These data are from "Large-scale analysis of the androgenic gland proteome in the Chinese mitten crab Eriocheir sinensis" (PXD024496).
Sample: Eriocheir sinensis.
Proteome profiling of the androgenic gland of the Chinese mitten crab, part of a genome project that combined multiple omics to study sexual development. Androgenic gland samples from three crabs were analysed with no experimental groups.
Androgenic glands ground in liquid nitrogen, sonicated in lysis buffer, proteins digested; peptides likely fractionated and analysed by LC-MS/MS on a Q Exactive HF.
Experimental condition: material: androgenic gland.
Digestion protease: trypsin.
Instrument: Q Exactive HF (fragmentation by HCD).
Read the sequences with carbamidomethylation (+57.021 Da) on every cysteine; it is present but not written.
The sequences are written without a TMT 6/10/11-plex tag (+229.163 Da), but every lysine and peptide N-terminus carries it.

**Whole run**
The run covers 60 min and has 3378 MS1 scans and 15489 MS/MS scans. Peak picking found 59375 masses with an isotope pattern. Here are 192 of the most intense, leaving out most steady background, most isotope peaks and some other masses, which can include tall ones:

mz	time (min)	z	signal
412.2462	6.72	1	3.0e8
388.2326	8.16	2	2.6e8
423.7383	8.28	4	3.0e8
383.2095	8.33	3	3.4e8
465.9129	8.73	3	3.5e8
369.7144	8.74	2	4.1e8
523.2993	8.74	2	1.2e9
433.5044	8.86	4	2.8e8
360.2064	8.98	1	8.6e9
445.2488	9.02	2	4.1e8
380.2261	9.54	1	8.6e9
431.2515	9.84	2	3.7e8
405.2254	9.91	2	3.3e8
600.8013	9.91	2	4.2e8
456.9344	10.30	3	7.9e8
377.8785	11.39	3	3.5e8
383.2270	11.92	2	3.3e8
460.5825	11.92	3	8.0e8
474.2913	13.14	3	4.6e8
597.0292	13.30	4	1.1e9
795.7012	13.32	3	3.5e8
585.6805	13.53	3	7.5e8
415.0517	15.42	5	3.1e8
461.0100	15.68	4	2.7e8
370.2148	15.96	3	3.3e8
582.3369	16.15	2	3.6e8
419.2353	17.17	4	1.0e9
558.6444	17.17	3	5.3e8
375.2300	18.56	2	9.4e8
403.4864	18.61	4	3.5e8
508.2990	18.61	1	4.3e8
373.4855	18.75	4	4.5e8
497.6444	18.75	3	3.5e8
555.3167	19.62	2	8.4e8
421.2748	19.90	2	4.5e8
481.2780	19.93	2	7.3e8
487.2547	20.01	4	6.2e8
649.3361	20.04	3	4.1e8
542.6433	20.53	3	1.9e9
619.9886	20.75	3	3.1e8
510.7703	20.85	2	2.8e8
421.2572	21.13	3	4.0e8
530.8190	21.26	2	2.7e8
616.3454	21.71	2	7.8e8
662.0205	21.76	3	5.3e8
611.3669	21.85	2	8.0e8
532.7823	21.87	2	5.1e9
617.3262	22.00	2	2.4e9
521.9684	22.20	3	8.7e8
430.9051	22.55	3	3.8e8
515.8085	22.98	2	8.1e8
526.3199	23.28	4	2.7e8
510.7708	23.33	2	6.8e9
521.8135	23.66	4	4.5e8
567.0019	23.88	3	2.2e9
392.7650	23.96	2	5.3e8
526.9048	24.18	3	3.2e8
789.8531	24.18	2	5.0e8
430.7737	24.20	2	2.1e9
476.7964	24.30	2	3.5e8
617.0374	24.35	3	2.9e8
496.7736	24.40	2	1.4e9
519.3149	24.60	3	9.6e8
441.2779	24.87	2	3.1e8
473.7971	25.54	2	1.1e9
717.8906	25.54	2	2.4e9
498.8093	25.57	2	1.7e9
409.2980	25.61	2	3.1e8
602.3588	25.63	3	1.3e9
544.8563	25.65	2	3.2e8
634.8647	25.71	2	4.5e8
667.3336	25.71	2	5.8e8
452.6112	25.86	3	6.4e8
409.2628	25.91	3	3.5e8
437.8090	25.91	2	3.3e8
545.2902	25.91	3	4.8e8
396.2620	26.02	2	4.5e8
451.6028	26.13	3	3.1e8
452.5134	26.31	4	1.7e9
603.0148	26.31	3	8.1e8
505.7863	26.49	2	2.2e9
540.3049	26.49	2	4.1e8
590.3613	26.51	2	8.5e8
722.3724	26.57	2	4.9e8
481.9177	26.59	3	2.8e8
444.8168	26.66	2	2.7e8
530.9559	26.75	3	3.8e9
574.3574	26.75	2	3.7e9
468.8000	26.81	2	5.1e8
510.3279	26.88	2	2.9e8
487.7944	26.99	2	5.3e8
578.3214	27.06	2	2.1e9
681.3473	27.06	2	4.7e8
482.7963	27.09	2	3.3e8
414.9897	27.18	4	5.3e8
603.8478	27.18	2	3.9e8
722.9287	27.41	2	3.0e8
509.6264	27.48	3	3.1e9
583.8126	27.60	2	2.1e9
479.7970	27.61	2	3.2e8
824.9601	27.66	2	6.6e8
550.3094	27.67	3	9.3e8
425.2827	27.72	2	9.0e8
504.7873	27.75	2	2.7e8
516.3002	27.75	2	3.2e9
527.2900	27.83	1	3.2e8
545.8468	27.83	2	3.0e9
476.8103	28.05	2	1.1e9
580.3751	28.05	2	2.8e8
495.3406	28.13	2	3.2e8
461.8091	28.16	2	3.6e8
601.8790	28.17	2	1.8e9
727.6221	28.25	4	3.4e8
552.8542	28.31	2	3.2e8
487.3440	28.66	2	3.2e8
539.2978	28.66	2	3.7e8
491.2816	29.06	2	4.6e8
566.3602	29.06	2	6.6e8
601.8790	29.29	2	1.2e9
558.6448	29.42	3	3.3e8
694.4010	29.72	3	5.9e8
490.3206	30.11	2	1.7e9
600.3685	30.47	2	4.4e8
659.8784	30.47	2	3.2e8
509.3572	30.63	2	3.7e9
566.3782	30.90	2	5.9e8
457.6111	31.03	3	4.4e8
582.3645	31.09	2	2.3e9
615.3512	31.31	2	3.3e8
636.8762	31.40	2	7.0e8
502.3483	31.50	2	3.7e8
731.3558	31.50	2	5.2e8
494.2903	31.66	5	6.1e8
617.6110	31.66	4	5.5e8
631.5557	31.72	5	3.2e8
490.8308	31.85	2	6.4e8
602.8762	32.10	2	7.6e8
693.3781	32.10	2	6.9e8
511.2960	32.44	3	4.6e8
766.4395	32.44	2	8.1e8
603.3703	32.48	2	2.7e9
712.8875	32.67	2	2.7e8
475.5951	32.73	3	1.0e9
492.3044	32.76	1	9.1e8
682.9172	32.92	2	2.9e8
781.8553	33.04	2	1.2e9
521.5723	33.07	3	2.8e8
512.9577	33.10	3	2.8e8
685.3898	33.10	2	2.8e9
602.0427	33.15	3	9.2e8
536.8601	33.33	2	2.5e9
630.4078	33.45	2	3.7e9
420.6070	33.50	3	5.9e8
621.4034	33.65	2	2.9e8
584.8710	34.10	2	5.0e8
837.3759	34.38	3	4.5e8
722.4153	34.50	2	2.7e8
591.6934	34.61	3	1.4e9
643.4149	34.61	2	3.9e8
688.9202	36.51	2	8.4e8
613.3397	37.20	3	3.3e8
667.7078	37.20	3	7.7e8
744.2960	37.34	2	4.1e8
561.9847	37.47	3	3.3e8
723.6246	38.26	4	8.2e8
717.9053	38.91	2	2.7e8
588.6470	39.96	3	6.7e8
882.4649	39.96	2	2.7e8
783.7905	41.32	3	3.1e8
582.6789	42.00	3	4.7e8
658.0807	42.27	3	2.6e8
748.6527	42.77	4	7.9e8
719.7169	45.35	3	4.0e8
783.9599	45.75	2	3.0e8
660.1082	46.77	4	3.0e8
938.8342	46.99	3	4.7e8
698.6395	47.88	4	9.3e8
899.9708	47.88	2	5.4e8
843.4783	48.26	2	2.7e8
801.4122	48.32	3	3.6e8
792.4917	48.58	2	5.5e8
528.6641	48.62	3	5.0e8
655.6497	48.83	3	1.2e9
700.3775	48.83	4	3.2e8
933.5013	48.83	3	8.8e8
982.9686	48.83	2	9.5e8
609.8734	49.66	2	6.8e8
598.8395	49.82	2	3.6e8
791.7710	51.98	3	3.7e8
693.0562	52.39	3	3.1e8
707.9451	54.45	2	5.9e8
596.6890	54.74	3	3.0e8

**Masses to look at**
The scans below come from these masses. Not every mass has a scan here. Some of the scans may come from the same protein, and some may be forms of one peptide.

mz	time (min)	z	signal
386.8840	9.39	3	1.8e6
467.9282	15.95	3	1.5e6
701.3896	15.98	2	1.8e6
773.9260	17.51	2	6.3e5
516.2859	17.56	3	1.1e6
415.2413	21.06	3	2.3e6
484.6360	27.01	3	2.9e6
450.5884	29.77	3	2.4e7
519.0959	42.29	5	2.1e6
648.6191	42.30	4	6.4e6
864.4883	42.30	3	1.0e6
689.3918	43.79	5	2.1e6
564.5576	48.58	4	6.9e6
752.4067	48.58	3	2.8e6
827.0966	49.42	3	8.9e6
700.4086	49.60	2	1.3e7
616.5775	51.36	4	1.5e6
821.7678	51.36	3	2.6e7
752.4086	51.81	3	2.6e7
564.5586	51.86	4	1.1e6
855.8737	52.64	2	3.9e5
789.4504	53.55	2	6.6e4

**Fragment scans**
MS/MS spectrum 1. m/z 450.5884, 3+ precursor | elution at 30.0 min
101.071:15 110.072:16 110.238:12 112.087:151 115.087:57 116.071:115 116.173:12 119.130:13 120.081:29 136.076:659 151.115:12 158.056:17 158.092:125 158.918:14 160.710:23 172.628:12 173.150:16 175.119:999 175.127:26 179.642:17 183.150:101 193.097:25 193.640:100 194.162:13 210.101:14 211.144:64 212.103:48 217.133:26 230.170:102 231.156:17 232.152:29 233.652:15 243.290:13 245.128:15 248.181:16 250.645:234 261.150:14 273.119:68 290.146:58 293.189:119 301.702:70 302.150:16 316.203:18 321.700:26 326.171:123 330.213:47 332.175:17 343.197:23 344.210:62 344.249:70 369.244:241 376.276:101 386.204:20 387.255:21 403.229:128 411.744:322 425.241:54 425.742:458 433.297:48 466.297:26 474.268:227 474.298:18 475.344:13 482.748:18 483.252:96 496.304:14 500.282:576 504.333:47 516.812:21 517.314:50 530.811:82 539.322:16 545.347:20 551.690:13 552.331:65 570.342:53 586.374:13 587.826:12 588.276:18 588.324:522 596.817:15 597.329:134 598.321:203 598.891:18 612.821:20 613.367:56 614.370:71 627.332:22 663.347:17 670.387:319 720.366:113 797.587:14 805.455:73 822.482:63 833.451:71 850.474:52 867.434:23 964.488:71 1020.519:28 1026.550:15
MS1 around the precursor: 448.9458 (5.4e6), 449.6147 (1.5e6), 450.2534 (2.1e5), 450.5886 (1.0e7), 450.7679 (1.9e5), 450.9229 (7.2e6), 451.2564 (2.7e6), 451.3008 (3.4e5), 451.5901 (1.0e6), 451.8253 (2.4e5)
Assignments: y1 175.12 | y2 290.15 | y3 403.23 | y4 500.28 | y4²⁺ 250.65 | y5 663.35 | y5²⁺ 332.18 | y6 720.37 | y7 867.43 | y8 964.49 | y8²⁺ 482.75 | b1²⁺ 193.64 | b4²⁺ 344.21 | b5 850.47 | b5²⁺ 425.74 | b6²⁺ 474.27 | b7²⁺ 530.81 | b8²⁺ 588.32 | y1-NH3 158.09 | y2-NH3 273.12 | y3-NH3 386.20 | y4-NH3 483.25 | b2-NH3 466.30 | b2-NH3²⁺ 233.65 | b3-NH3 613.37 | b4-NH3 670.39 | b5-NH3 833.45 | a5 822.48 | PL-CO internal 183.15 | PL internal 211.14 | PF-CO internal 217.13 | PF internal 245.13 | PFG internal 302.15 | PLD internal 326.17 | imm(R-NH3) 112.09 | imm(F) 120.08 | imm(Y) 136.08 | whole tag 230.17
Putative peptide: RPFGYPLDR (near certain)
Protein: Cryptocyanin (A0A0A6ZD98, Eriocheir sinensis)

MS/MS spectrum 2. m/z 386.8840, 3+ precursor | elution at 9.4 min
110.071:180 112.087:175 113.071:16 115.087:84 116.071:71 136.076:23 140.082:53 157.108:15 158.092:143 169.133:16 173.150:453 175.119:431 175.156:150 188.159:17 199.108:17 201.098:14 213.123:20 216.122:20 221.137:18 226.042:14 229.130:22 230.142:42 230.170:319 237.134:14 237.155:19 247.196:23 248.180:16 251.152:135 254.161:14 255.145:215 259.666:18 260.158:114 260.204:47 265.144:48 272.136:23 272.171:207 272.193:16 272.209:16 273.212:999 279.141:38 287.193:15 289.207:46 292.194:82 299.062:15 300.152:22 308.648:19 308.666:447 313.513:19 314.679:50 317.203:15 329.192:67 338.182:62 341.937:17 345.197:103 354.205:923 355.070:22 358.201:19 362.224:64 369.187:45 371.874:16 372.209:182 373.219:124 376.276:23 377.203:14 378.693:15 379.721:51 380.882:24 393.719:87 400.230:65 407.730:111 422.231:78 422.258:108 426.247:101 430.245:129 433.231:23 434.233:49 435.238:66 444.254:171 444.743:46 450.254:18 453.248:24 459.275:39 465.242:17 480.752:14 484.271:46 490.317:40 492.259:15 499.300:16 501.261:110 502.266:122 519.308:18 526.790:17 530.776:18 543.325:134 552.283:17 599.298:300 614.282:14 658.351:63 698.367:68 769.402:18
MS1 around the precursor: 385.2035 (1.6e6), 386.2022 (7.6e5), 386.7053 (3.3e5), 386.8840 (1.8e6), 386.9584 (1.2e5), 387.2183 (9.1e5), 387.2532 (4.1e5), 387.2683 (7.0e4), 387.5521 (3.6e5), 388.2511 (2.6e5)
Assignments: y1 175.12 | y2 272.17 | y3 373.22 | y4 444.25 | y5 543.33 | y6 658.35 | y7²⁺ 407.73 | b1 345.20 | b2²⁺ 251.15 | b3²⁺ 308.67 | b4²⁺ 358.20 | b5²⁺ 393.72 | y1-H2O 157.11 | y1-NH3 158.09 | y2-H2O 254.16 | y2-NH3 255.15 | y4-H2O 426.25 | b2-NH3 484.27 | b3-NH3 599.30 | b3-NH3²⁺ 300.15 | b4-NH3 698.37 | b5-NH3 769.40 | b6-H2O²⁺ 435.24 | a1 317.20 | precursor-H2O³⁺ 380.88 | imm(R-NH3) 112.09 | whole tag 230.17
Putative peptide: DRN(deam)VATPR (near certain)
Protein: Glycogen phosphorylase, muscle form (PYGM, P00489, Oryctolagus cuniculus), a common contaminant

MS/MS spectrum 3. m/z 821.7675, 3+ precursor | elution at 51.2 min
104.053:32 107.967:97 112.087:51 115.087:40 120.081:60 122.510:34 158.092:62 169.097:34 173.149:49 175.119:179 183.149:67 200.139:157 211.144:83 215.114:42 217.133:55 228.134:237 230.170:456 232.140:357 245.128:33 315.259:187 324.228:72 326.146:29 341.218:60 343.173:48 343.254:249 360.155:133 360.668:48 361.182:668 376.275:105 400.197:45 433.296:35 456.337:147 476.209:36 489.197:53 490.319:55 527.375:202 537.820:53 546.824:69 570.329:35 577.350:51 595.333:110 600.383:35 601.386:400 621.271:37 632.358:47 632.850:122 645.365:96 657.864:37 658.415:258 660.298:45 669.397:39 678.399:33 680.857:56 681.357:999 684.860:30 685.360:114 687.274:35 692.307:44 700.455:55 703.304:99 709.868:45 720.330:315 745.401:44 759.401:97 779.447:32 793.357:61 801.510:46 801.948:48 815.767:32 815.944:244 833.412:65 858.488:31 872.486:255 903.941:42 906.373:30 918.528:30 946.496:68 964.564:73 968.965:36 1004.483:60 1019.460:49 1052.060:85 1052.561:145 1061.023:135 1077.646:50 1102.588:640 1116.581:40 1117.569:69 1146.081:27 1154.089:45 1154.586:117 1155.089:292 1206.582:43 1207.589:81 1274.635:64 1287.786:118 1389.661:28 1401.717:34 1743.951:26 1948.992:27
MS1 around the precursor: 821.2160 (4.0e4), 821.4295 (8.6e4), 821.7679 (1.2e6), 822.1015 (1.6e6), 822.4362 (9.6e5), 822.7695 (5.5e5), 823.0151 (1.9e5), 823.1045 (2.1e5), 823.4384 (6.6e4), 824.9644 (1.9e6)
Assignments: y1 175.12 | y2 232.14 | y3 361.18 | y4 476.21 | y6 720.33 | y6²⁺ 360.67 | y7 833.41 | y8 946.50 | y10 1102.59 | y12 1274.64 | y13 1389.66 | y17²⁺ 968.97 | y18²⁺ 1004.48 | y19²⁺ 1061.02 | b1 343.25 | b2 456.34 | b3 527.38 | b4 658.42 | b6 918.53 | b7²⁺ 537.82 | b8²⁺ 595.33 | b10²⁺ 681.36 | b11²⁺ 709.87 | b12²⁺ 759.40 | b13²⁺ 815.94 | b14 1743.95 | b14²⁺ 872.49 | b17²⁺ 1052.06 | b18²⁺ 1116.58 | y1-NH3 158.09 | y2-NH3 215.11 | y3-H2O 343.17 | y6-NH3 703.30 | a1 315.26 | precursor-H2O³⁺ 815.77 | IP-CO internal 183.15 | IP internal 211.14 | PF-CO internal 217.13 | PF internal 245.13 | LIP internal 324.23 | PFD internal 360.16 | PFDE internal 489.20 | imm(M) 104.05 | imm(R-NH3) 112.09 | imm(F) 120.08 | whole tag 230.17 | b17²⁺ 13C 1052.56
Putative peptide: ILAMPYRDGN(deam)GVLIPFDEGR (near certain)
Protein: Cryptocyanin (A0A0A6ZD98, Eriocheir sinensis)

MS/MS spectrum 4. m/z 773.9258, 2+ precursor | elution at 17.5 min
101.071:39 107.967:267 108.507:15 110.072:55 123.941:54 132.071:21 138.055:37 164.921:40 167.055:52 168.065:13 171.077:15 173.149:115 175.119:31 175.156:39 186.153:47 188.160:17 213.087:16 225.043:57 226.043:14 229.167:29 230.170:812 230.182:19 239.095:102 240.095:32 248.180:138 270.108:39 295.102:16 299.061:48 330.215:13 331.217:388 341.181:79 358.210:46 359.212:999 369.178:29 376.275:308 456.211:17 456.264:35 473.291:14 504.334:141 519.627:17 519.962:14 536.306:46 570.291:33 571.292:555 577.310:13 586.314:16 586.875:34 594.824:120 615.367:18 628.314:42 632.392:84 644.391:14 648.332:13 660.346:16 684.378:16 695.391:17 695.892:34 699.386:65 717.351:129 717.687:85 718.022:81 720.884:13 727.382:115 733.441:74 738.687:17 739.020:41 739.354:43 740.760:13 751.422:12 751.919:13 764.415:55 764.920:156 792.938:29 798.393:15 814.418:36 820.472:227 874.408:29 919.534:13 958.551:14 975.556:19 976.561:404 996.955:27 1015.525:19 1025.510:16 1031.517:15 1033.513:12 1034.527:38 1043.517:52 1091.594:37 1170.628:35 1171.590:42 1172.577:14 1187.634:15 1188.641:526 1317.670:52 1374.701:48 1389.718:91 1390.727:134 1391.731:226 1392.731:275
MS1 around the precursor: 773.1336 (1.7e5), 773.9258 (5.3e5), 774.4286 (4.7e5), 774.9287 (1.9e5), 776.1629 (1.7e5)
Assignments: y1 376.28 | y2 504.33 | y3 632.39 | y4 733.44 | y5 820.47 | y6 919.53 | y7 976.56 | y8 1091.59 | y9 1188.64 | y9²⁺ 594.82 | b1 359.21 | b2 456.26 | b3 571.29 | b4 628.31 | b5 727.38 | b6 814.42 | b8 1043.52 | y3-NH3 615.37 | y7-H2O 958.55 | y9-H2O 1170.63 | y9-NH3²⁺ 586.31 | b8-H2O 1025.51 | a1 331.22 | a5 699.39 | a8 1015.53 | precursor-H2O²⁺ 764.92 | PD internal 213.09 | PDG internal 270.11 | PDGV internal 369.18 | PDGVS internal 456.21 | imm(Q) 101.07 | whole tag 230.17
Putative peptide: EPDGVSTQQK (near certain)
Protein: Cryptocyanin (A0A0A6ZD98, Eriocheir sinensis)

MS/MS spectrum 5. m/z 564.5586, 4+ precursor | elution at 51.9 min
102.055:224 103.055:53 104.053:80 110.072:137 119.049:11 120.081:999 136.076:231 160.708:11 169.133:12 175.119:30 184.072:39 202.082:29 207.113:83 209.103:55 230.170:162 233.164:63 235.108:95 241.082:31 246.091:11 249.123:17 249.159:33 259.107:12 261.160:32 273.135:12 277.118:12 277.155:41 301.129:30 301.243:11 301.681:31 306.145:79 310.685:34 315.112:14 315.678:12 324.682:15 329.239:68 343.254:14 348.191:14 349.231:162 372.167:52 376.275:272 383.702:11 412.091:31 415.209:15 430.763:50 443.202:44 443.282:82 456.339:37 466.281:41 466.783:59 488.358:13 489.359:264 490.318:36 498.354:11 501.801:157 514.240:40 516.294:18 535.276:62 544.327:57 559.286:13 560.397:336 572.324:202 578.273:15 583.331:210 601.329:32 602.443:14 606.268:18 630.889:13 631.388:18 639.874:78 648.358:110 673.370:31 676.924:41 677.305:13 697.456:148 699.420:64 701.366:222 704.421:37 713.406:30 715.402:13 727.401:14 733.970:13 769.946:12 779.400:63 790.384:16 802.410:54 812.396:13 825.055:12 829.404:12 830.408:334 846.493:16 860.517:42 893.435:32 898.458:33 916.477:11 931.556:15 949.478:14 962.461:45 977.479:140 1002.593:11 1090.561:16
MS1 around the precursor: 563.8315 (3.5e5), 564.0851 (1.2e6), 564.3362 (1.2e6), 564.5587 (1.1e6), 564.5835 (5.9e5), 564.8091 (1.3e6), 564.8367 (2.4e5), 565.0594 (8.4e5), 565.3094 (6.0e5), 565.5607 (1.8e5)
Assignments: y1 376.28 | y2 489.36 | y3 560.40 | y4 697.46 | y4²⁺ 349.23 | y5 860.52 | y5²⁺ 430.76 | y6 931.56 | y6²⁺ 466.28 | y7 1002.59 | y7²⁺ 501.80 | y8²⁺ 583.33 | y9²⁺ 639.87 | y10²⁺ 713.41 | b1 329.24 | b2 443.28 | b3 572.32 | b4 701.37 | b5 830.41 | b6 977.48 | b7 1090.56 | y13-NH3²⁺ 898.46 | b5-H2O 812.40 | a1 301.24 | a3 544.33 | a4 673.37 | a5 802.41 | a6 949.48 | YA-CO internal 207.11 | HA internal 209.10 | FL-CO internal 233.16 | YA internal 235.11 | EF-CO internal 249.12 | LY-CO internal 249.16 | EF-H2O internal 259.11 | FL internal 261.16 | YH-CO internal 273.14 | EF internal 277.12 | LY internal 277.16 | YH internal 301.13 | YAA internal 306.15 | LYA internal 348.19 | AYH internal 372.17 | AAYH internal 443.20 | imm(E) 102.06 | imm(H) 110.07 | imm(F) 120.08 | imm(Y) 136.08 | whole tag 230.17
Putative peptide: VNEEEFLYAAYHAIK (near certain)
Protein: Cryptocyanin (A0A0A6ZD98, Eriocheir sinensis)

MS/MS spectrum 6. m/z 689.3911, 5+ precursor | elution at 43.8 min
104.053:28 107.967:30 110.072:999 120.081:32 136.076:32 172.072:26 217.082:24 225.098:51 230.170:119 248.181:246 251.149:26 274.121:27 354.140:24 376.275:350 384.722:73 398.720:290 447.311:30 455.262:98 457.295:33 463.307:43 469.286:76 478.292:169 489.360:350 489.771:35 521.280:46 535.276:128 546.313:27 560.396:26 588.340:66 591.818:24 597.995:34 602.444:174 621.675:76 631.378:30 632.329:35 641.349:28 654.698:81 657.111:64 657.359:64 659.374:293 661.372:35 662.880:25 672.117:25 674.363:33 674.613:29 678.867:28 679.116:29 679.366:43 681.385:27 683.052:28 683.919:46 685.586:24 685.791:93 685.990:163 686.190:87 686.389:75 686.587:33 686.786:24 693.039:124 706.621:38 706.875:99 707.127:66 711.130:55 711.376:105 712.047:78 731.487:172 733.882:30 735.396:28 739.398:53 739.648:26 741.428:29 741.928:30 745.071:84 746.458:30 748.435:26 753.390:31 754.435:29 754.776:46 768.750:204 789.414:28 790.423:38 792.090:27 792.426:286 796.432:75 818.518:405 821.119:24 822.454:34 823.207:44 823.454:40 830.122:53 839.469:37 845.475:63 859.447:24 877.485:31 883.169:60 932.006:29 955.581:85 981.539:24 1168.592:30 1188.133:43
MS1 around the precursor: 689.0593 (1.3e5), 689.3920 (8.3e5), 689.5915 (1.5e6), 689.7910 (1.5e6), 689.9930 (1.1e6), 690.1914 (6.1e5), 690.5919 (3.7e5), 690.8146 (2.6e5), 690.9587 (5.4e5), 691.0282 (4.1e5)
Assignments: y1 376.28 | y2 489.36 | y3 602.44 | y4 731.49 | y5 818.52 | y6 955.58 | y6²⁺ 478.29 | b20³⁺ 792.09 | y6-H2O²⁺ 469.29 | precursor-H2O⁵⁺ 685.59 | HSE internal 354.14 | imm(M) 104.05 | imm(H) 110.07 | whole tag 230.17 | precursor-H2O⁵⁺ 13C 685.79 | precursor-H2O⁵⁺ 13C2 685.99 | precursor-H2O⁵⁺ 13C3 686.19 | b20³⁺ 13C 792.43
Putative peptide: RINM(ox)AHLCIAGSHAVNGVARIHSEILK isolated at M+1 (likely); or RINM(ox)AHLCIAGSHAVN(deam)GVARIHSEILK (long shot)
Protein: Glycogen phosphorylase, muscle form (PYGM, P00489, Oryctolagus cuniculus), a common contaminant, if the peptide is right

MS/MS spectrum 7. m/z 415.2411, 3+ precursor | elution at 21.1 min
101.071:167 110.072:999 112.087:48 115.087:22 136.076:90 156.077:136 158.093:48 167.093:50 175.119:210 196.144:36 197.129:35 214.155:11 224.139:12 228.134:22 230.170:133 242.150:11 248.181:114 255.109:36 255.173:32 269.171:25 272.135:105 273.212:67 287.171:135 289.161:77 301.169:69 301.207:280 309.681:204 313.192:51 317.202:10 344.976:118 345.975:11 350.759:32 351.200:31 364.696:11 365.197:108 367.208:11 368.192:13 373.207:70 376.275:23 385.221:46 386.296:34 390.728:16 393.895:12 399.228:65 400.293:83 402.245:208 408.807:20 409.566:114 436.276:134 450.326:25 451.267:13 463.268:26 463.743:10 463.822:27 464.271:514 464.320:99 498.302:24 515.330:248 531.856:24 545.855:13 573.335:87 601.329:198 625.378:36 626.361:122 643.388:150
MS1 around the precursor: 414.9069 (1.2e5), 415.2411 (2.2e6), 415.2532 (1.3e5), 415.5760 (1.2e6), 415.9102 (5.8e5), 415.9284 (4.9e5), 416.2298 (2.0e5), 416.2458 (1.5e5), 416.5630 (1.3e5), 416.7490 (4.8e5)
Assignments: y1 175.12 | y2 289.16 | y3 402.25 | y4 515.33 | y5 643.39 | y6²⁺ 390.73 | b1 301.21 | b2 464.27 | b3 601.33 | b3²⁺ 301.17 | b4²⁺ 365.20 | y1-NH3 158.09 | y2-NH3 272.14 | y3-NH3 385.22 | y4-NH3 498.30 | y5-NH3 626.36 | y7-NH3²⁺ 463.74 | a1 273.21 | a2 436.28 | a3 573.34 | precursor-NH3³⁺ 409.57 | QL-CO internal 214.16 | LN internal 228.13 | QL internal 242.15 | imm(Q) 101.07 | imm(H) 110.07 | imm(R-NH3) 112.09 | imm(Y) 136.08 | whole tag 230.17
Putative peptide: AYHQLLNR (near certain)
Protein: Cryptocyanin (A0A0A6ZD98, Eriocheir sinensis)

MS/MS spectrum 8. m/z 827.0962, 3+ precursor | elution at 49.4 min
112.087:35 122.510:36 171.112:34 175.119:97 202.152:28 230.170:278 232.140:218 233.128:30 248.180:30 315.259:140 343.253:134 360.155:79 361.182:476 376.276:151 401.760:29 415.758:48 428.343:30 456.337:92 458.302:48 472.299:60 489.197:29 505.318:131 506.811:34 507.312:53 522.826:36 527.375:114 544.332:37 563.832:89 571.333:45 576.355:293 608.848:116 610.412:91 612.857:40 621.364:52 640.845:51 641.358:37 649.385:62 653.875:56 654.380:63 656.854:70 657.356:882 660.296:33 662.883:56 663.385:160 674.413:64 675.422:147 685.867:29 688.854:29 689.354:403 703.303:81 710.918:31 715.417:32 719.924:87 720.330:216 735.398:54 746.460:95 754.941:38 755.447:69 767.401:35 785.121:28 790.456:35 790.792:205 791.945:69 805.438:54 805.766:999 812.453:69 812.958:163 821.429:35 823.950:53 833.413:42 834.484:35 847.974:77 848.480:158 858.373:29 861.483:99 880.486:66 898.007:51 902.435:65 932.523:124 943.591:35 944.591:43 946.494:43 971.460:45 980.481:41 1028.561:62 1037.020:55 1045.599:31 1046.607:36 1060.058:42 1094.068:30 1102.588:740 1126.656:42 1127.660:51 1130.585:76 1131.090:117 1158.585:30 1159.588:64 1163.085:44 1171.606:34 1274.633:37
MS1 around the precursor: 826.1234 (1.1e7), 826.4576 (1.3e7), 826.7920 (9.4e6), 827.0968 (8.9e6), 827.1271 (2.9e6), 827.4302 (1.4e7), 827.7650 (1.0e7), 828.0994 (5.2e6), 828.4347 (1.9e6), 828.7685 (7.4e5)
Relative to scan 3, this peptide measures about 15.99 Da heavier. Shared peaks include scan 3's y1, y2, y3, y6, y7, y8, y10 and y12. Shifted by that mass, divided by the ion's charge: that scan's b4 to 674.41, b10²⁺ to 689.35, b12²⁺ to 767.40, b13²⁺ to 823.95, b14²⁺ to 880.49.
Assignments: y1 175.12 | y2 232.14 | y3 361.18 | y6 720.33 | y7 833.41 | y8 946.49 | y10 1102.59 | y12 1274.63 | b1 343.25 | b2 456.34 | b3 527.38 | b4 674.41 | b10²⁺ 689.35 | b12²⁺ 767.40 | b13²⁺ 823.95 | b14²⁺ 880.49 | b17²⁺ 1060.06 | y6-NH3 703.30 | b4-CH4SO 610.41 | a1 315.26 | a2 428.34 | precursor-CH4SO³⁺ 805.77 | precursor-NH3³⁺ 821.43 | PFD internal 360.16 | PFDE internal 489.20 | imm(R-NH3) 112.09 | whole tag 230.17
Putative peptide: ILAM(ox)PYRDGN(deam)GVLIPFDEGR (near certain)
Protein: Cryptocyanin (A0A0A6ZD98, Eriocheir sinensis)

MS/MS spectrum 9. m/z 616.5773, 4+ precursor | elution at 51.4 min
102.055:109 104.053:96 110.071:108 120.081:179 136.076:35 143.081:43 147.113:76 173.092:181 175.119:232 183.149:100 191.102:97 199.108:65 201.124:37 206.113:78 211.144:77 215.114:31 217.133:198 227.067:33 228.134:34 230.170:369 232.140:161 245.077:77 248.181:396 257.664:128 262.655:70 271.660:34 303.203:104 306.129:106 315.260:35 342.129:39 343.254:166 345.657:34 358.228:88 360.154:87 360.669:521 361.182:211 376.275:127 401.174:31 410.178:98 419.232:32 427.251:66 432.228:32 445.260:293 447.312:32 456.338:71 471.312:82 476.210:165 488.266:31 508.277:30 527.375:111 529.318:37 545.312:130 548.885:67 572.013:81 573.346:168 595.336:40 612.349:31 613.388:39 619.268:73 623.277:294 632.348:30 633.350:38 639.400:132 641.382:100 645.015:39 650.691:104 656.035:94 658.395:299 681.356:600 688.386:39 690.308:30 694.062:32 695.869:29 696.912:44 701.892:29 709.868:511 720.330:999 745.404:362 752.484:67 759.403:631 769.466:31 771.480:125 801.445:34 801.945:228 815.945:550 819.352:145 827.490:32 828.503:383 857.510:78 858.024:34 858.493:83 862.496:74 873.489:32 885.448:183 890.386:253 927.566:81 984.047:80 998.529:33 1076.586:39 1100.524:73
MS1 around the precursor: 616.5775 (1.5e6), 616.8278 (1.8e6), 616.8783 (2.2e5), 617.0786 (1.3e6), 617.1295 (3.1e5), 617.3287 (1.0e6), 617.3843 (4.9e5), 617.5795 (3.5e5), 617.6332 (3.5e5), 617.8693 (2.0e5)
Same neutral mass as scan 3, at another charge and at about the same time. The peaks in common include scan 3's b12²⁺, b13²⁺, y1, y2, y3, y4, y6 and y6²⁺.
Assignments: y1 175.12 | y2 232.14 | y3 361.18 | y4 476.21 | y5 623.28 | y6 720.33 | y6²⁺ 360.67 | b1 343.25 | b2 456.34 | b3 527.38 | b8²⁺ 595.34 | b10²⁺ 681.36 | b11²⁺ 709.87 | b12²⁺ 759.40 | b13²⁺ 815.95 | y2-NH3 215.11 | a1 315.26 | IP-CO internal 183.15 | IP internal 211.14 | DE-H2O internal 227.07 | DE internal 245.08 | PFD internal 360.15 | imm(E) 102.06 | imm(M) 104.05 | imm(F) 120.08 | imm(Y) 136.08 | whole tag 230.17
Putative peptide: ILAMPYRDGN(deam)GVLIPFDEGR (very likely)
Protein: Cryptocyanin (A0A0A6ZD98, Eriocheir sinensis)

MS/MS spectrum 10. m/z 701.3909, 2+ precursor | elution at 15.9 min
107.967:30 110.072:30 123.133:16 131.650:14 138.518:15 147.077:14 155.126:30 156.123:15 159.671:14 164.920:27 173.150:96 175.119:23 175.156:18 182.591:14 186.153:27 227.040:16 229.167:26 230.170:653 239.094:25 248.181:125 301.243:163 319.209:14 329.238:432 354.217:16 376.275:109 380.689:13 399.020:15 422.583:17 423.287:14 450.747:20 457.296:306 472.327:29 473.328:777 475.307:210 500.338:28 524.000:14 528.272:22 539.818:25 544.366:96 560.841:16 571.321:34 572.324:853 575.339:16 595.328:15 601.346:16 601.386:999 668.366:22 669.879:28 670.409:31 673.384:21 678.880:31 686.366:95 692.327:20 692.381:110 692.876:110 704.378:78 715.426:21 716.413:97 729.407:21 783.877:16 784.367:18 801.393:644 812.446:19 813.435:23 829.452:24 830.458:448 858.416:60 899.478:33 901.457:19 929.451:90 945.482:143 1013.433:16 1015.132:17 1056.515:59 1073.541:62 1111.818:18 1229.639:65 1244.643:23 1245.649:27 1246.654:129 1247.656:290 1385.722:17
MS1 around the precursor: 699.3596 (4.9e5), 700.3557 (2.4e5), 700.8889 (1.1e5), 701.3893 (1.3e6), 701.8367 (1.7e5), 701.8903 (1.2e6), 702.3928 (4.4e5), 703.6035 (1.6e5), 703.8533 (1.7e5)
Assignments: y1 376.28 | y2 473.33 | y3 544.37 | y4 601.39 | y5 716.41 | y6 830.46 | y7 945.48 | y8 1073.54 | b1 329.24 | b2 457.30 | b3 572.32 | b4 686.37 | b5 801.39 | b6 858.42 | b7 929.45 | y6-NH3 813.44 | y8-NH3 1056.52 | b5-NH3 784.37 | a1 301.24 | a7 901.46 | precursor-H2O²⁺ 692.38 | precursor-NH3²⁺ 692.88 | whole tag 230.17
Putative peptide: VQN(deam)NN(deam)GAPK (near certain)
Protein: Cryptocyanin (A0A0A6ZD98, Eriocheir sinensis)

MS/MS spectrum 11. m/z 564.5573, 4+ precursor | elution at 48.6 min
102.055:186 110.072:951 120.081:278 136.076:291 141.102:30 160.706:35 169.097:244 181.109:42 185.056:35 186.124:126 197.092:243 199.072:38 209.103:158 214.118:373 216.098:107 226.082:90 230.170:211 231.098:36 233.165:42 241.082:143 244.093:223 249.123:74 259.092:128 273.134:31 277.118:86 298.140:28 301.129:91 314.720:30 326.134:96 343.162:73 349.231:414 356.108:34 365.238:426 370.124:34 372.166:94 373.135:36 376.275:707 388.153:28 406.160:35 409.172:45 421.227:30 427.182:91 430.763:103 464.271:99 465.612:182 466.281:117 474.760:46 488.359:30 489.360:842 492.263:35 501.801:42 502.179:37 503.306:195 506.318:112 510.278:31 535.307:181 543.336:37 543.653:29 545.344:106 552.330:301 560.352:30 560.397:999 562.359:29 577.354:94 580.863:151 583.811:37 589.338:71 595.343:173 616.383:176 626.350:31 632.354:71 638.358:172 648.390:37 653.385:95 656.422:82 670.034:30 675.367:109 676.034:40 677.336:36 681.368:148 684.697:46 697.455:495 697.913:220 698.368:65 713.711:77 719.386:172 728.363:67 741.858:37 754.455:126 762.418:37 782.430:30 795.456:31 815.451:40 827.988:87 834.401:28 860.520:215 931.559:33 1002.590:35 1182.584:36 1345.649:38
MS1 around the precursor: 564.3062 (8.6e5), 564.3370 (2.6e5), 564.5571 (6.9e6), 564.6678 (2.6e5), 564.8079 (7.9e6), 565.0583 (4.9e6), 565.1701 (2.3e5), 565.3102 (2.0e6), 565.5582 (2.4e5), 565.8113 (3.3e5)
The same precursor as scan 5, but 3 min earlier. Recurring here: that scan's y4, y4²⁺, y5, y5²⁺, y6, y6²⁺, y7 and y7²⁺.
Assignments: y1 376.28 | y2 489.36 | y3 560.40 | y4 697.46 | y4²⁺ 349.23 | y5 860.52 | y5²⁺ 430.76 | y6 931.56 | y6²⁺ 466.28 | y7 1002.59 | y7²⁺ 501.80 | HA-CO internal 181.11 | HA internal 209.10 | NE-CO internal 216.10 | NE-H2O internal 226.08 | EE-CO internal 231.10 | EE-H2O internal 241.08 | NE internal 244.09 | EF-CO internal 249.12 | EE internal 259.09 | YH-CO internal 273.13 | EF internal 277.12 | YH internal 301.13 | AYH internal 372.17 | NEE internal 373.14 | EEF-H2O internal 388.15 | EEF internal 406.16 | NEEE internal 502.18 | imm(E) 102.06 | imm(H) 110.07 | imm(F) 120.08 | imm(Y) 136.08 | whole tag 230.17
Putative peptide: VNEEEFLYAAYHAIK (near certain)
Protein: Cryptocyanin (A0A0A6ZD98, Eriocheir sinensis)

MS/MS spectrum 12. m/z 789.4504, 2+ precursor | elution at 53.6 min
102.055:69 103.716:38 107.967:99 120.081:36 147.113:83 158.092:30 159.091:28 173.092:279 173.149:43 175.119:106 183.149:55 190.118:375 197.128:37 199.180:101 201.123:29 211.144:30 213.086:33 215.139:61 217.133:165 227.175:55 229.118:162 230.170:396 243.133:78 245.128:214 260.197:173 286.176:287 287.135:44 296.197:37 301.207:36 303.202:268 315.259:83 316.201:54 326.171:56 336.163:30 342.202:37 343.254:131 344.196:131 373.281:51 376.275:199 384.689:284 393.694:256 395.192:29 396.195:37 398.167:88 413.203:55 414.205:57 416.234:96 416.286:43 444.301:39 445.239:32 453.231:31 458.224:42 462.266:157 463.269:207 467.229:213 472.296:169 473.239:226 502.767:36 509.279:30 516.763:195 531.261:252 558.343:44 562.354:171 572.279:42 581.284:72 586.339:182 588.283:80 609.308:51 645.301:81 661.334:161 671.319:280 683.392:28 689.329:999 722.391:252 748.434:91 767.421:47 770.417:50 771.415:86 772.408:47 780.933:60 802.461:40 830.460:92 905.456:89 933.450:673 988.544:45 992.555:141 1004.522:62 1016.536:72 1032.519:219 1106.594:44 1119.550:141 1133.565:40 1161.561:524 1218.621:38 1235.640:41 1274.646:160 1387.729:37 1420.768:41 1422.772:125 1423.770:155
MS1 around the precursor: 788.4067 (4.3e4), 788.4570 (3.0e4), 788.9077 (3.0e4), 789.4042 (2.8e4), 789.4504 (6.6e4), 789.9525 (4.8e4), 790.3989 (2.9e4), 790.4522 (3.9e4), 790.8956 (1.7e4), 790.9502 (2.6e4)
Assignments: y1 376.28 | y2 562.35 | y3 748.43 | y5 992.56 | y6 1106.59 | y7 1235.64 | b1 343.25 | b2 472.30 | b3 586.34 | b4 683.39 | b5 830.46 | b6 1016.54 | y7-NH3 1218.62 | a1 315.26 | a2 444.30 | a3 558.34 | a5 802.46 | a6 988.54 | precursor-NH3²⁺ 780.93 | imm(E) 102.06 | imm(F) 120.08 | imm(W) 159.09 | whole tag 230.17
Putative peptide: LENPFWWK (very likely)
Protein: Cryptocyanin (A0A0A6ZD98, Eriocheir sinensis)

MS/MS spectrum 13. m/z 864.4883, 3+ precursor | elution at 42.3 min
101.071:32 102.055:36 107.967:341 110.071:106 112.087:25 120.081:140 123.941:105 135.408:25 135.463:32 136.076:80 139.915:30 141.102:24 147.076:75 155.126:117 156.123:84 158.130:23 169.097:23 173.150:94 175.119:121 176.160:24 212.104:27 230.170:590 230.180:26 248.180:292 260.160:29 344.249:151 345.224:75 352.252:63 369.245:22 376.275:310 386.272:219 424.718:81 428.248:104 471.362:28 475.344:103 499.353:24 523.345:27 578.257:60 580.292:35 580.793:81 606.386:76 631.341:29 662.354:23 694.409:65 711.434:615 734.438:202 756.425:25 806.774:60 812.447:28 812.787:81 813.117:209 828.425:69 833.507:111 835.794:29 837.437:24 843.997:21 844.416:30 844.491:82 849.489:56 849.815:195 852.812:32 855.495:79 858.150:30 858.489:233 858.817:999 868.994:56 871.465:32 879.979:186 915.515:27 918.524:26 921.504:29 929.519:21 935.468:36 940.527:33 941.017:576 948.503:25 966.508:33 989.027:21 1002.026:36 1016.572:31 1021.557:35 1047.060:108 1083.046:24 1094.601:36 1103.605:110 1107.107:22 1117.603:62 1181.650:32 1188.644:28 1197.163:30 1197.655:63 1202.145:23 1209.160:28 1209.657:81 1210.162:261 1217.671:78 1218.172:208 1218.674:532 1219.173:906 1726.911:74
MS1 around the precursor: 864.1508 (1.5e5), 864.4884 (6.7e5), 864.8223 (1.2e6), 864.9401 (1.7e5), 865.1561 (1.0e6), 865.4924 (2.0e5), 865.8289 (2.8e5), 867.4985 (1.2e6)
Assignments: y1 376.28 | y2 523.35 | y4 734.44 | y5 833.51 | y11²⁺ 941.02 | y13²⁺ 1047.06 | y14²⁺ 1103.61 | b1 386.27 | b2 499.35 | b4 711.43 | b10²⁺ 879.98 | b11²⁺ 929.52 | y14-H2O²⁺ 1094.60 | b4-NH3 694.41 | b10-NH3²⁺ 871.47 | a2 471.36 | precursor-H2O³⁺ 858.49 | precursor-NH3³⁺ 858.82 | imm(Q) 101.07 | imm(R-NH3) 112.09 | imm(F) 120.08 | imm(Y) 136.08 | whole tag 230.17
Putative peptide: RIPDKQTFYEVPNFK with a sodium ion in place of a proton (+21.982 Da); the site is not settled (very likely)
Protein: Cryptocyanin (A0A0A6ZD98, Eriocheir sinensis)

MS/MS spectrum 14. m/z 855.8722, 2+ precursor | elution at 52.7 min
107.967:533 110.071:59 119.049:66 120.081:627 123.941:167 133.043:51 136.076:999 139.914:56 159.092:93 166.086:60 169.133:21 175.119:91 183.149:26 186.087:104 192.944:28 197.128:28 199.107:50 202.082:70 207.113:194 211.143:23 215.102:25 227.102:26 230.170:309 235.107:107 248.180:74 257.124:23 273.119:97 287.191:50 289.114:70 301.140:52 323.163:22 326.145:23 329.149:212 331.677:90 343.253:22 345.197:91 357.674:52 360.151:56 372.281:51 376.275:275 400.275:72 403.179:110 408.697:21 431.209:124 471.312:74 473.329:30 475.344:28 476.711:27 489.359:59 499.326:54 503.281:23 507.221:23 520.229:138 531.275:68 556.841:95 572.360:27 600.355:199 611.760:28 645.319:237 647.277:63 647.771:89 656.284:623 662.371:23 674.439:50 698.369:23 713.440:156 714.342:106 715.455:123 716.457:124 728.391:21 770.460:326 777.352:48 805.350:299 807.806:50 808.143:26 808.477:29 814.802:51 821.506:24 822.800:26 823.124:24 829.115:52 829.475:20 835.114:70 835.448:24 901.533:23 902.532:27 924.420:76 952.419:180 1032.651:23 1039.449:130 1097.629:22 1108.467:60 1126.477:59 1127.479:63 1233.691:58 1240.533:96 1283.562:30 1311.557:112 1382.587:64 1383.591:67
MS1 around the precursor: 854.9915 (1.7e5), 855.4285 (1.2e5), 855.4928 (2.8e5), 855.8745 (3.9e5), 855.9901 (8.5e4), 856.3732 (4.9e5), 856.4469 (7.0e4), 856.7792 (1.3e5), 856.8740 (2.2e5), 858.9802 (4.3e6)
Assignments: y1 166.09 | y2 329.15 | b1 345.20 | b2 531.28 | b3 645.32 | b4 805.35 | b5 952.42 | b6 1039.45 | b7 1126.48 | b8 1240.53 | b9 1311.56 | b10 1382.59 | b7-H2O 1108.47 | a2 503.28 | a4 777.35 | a5 924.42 | a9 1283.56 | NAA internal 257.12 | SNA internal 273.12 | SSN internal 289.11 | SSNA internal 360.15 | imm(F) 120.08 | imm(C(cam)) 133.04 | imm(Y) 136.08 | imm(W) 159.09 | whole tag 230.17 | b7 13C 1127.48 | b10 13C 1383.59
Putative peptide: DWNCFSSNAAYF (near certain)
Protein: Cryptocyanin (A0A0A6ZD98, Eriocheir sinensis)

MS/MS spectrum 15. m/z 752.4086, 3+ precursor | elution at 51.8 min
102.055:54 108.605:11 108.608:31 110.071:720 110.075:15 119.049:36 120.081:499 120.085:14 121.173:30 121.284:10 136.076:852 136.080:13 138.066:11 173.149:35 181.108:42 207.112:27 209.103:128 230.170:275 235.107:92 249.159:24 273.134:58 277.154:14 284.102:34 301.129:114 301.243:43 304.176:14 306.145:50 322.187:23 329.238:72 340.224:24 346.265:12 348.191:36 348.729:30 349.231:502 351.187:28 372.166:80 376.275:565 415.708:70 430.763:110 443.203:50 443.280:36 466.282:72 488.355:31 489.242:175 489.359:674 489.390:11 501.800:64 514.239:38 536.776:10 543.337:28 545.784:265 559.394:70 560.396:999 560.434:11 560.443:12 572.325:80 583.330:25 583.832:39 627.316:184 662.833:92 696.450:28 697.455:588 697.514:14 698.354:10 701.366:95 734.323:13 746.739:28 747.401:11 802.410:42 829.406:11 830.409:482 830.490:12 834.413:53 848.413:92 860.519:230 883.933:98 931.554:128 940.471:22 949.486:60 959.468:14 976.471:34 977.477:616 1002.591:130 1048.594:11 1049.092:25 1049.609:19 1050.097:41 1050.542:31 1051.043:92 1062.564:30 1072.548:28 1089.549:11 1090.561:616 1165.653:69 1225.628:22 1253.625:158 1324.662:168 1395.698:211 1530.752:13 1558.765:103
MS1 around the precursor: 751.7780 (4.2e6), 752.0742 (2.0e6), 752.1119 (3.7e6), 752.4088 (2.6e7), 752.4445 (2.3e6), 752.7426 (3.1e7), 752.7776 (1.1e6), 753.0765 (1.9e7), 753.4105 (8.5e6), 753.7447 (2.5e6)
Same neutral mass as scan 5, at another charge and at about the same time. Recurring here: scan 5's y4²⁺, y5, y5²⁺, y6, y6²⁺, y7, y7²⁺ and y8²⁺.
Assignments: y1 376.28 | y2 489.36 | y3 560.40 | y4 697.46 | y4²⁺ 349.23 | y5 860.52 | y5²⁺ 430.76 | y6 931.55 | y6²⁺ 466.28 | y7 1002.59 | y7²⁺ 501.80 | y8 1165.65 | y8²⁺ 583.33 | b1 329.24 | b2 443.28 | b3 572.33 | b4 701.37 | b5 830.41 | b6 977.48 | b7 1090.56 | b8 1253.63 | b9 1324.66 | b10 1395.70 | b11 1558.77 | b12²⁺ 848.41 | b13²⁺ 883.93 | b14²⁺ 940.47 | b6-H2O 959.47 | b7-H2O 1072.55 | a1 301.24 | a5 802.41 | a6 949.49 | a7 1062.56 | a8 1225.63 | precursor-NH3³⁺ 746.74 | HA-CO internal 181.11 | YA-CO internal 207.11 | HA internal 209.10 | YA internal 235.11 | LY-CO internal 249.16 | YH-CO internal 273.13 | LY internal 277.15 | YH internal 301.13 | YAA internal 306.15 | HAI internal 322.19 | LYA internal 348.19 | AYH internal 372.17 | AAYH internal 443.20 | imm(E) 102.06 | imm(H) 110.07 | imm(F) 120.08 | imm(Y) 136.08 | whole tag 230.17
Putative peptide: VNEEEFLYAAYHAIK (near certain)
Protein: Cryptocyanin (A0A0A6ZD98, Eriocheir sinensis)

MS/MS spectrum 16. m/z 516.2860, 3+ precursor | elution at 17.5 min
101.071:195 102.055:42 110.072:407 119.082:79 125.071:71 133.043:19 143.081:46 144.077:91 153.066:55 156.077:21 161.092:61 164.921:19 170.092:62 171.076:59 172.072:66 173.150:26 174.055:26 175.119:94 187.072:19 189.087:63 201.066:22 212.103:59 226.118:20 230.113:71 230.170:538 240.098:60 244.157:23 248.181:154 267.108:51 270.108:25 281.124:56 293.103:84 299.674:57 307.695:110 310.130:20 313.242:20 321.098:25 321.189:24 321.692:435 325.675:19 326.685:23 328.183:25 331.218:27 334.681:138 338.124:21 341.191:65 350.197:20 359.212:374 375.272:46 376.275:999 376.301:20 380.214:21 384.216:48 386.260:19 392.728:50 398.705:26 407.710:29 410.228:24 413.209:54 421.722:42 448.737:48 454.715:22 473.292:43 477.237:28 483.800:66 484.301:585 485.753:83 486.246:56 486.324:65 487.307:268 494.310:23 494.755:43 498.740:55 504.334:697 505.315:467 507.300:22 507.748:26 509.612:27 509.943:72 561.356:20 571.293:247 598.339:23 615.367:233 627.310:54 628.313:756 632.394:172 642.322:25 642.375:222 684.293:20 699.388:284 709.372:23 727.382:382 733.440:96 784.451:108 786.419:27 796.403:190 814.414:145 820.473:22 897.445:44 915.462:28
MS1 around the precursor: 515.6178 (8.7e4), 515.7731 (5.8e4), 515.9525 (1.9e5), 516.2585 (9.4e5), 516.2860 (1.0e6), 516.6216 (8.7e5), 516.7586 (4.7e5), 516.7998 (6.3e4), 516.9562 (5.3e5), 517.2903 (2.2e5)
The same neutral mass as scan 4, in a different charge state and at about the same time. The peaks in common include that scan's b4, b5, b6, y1, y2, y3, y4 and y5.
Assignments: y1 376.28 | y2 504.33 | y3 632.39 | y4 733.44 | y5 820.47 | b1 359.21 | b3 571.29 | b4 628.31 | b5 727.38 | b6 814.41 | b7 915.46 | y2-H2O 486.32 | y2-NH3 487.31 | y2-NH3²⁺ 244.16 | y3-NH3 615.37 | b5-H2O 709.37 | b6-H2O 796.40 | b7-H2O 897.45 | a1 331.22 | a5 699.39 | a6 786.42 | ST-CO internal 161.09 | ST-H2O internal 171.08 | ST internal 189.09 | TQ-H2O internal 212.10 | TQ internal 230.11 | PDG internal 270.11 | imm(Q) 101.07 | imm(E) 102.06 | whole tag 230.17
Putative peptide: EPDGVSTQQK (near certain)
Protein: Cryptocyanin (A0A0A6ZD98, Eriocheir sinensis)

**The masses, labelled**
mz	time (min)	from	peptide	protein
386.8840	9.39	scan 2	DRN(deam)VATPR	PYGM of Oryctolagus cuniculus, a contaminant
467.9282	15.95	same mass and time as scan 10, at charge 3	VQN(deam)NN(deam)GAPK	Cryptocyanin (A0A0A6ZD98)
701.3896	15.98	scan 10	VQN(deam)NN(deam)GAPK	Cryptocyanin (A0A0A6ZD98)
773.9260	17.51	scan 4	EPDGVSTQQK	Cryptocyanin (A0A0A6ZD98)
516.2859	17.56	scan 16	EPDGVSTQQK	Cryptocyanin (A0A0A6ZD98)
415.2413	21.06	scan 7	AYHQLLNR	Cryptocyanin (A0A0A6ZD98)
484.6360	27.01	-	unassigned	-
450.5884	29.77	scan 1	RPFGYPLDR	Cryptocyanin (A0A0A6ZD98)
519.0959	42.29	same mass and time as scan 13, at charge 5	RIPDKQTFYEVPNFK with a sodium ion in place of a proton (+21.982 Da) (unlocalised)	Cryptocyanin (A0A0A6ZD98)
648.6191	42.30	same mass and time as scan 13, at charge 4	RIPDKQTFYEVPNFK plus a sodium ion in place of a proton (+21.982 Da), site not determined	Cryptocyanin (A0A0A6ZD98)
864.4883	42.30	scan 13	RIPDKQTFYEVPNFK with a sodium ion in place of a proton (+21.982 Da); the site is not settled	Cryptocyanin (A0A0A6ZD98)
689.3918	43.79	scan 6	RINM(ox)AHLCIAGSHAVNGVARIHSEILK isolated at M+1 (uncertain)	PYGM of Oryctolagus cuniculus, a contaminant, if the peptide is right
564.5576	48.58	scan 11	VNEEEFLYAAYHAIK	Cryptocyanin (A0A0A6ZD98)
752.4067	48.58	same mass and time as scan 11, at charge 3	VNEEEFLYAAYHAIK	Cryptocyanin (A0A0A6ZD98)
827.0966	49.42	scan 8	ILAM(ox)PYRDGN(deam)GVLIPFDEGR	Cryptocyanin (A0A0A6ZD98)
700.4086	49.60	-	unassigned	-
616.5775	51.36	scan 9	ILAMPYRDGN(deam)GVLIPFDEGR	Cryptocyanin (A0A0A6ZD98)
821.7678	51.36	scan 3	ILAMPYRDGN(deam)GVLIPFDEGR	Cryptocyanin (A0A0A6ZD98)
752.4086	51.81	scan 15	VNEEEFLYAAYHAIK	Cryptocyanin (A0A0A6ZD98)
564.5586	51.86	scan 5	VNEEEFLYAAYHAIK	Cryptocyanin (A0A0A6ZD98)
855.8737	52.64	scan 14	DWNCFSSNAAYF	Cryptocyanin (A0A0A6ZD98)
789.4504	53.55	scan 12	LENPFWWK	Cryptocyanin (A0A0A6ZD98)

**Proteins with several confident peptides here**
- Scans 1, 3, 4, 5, 7, 8, 9, 10, 11, 12, 13, 14, 15 and 16: 9 peptides of Cryptocyanin (A0A0A6ZD98, Eriocheir sinensis). These scans cover residues 25-34, 119-130, 134-148, 224-231, 248-255, 492-500, 506-525 and 637-660 of its 678 residues.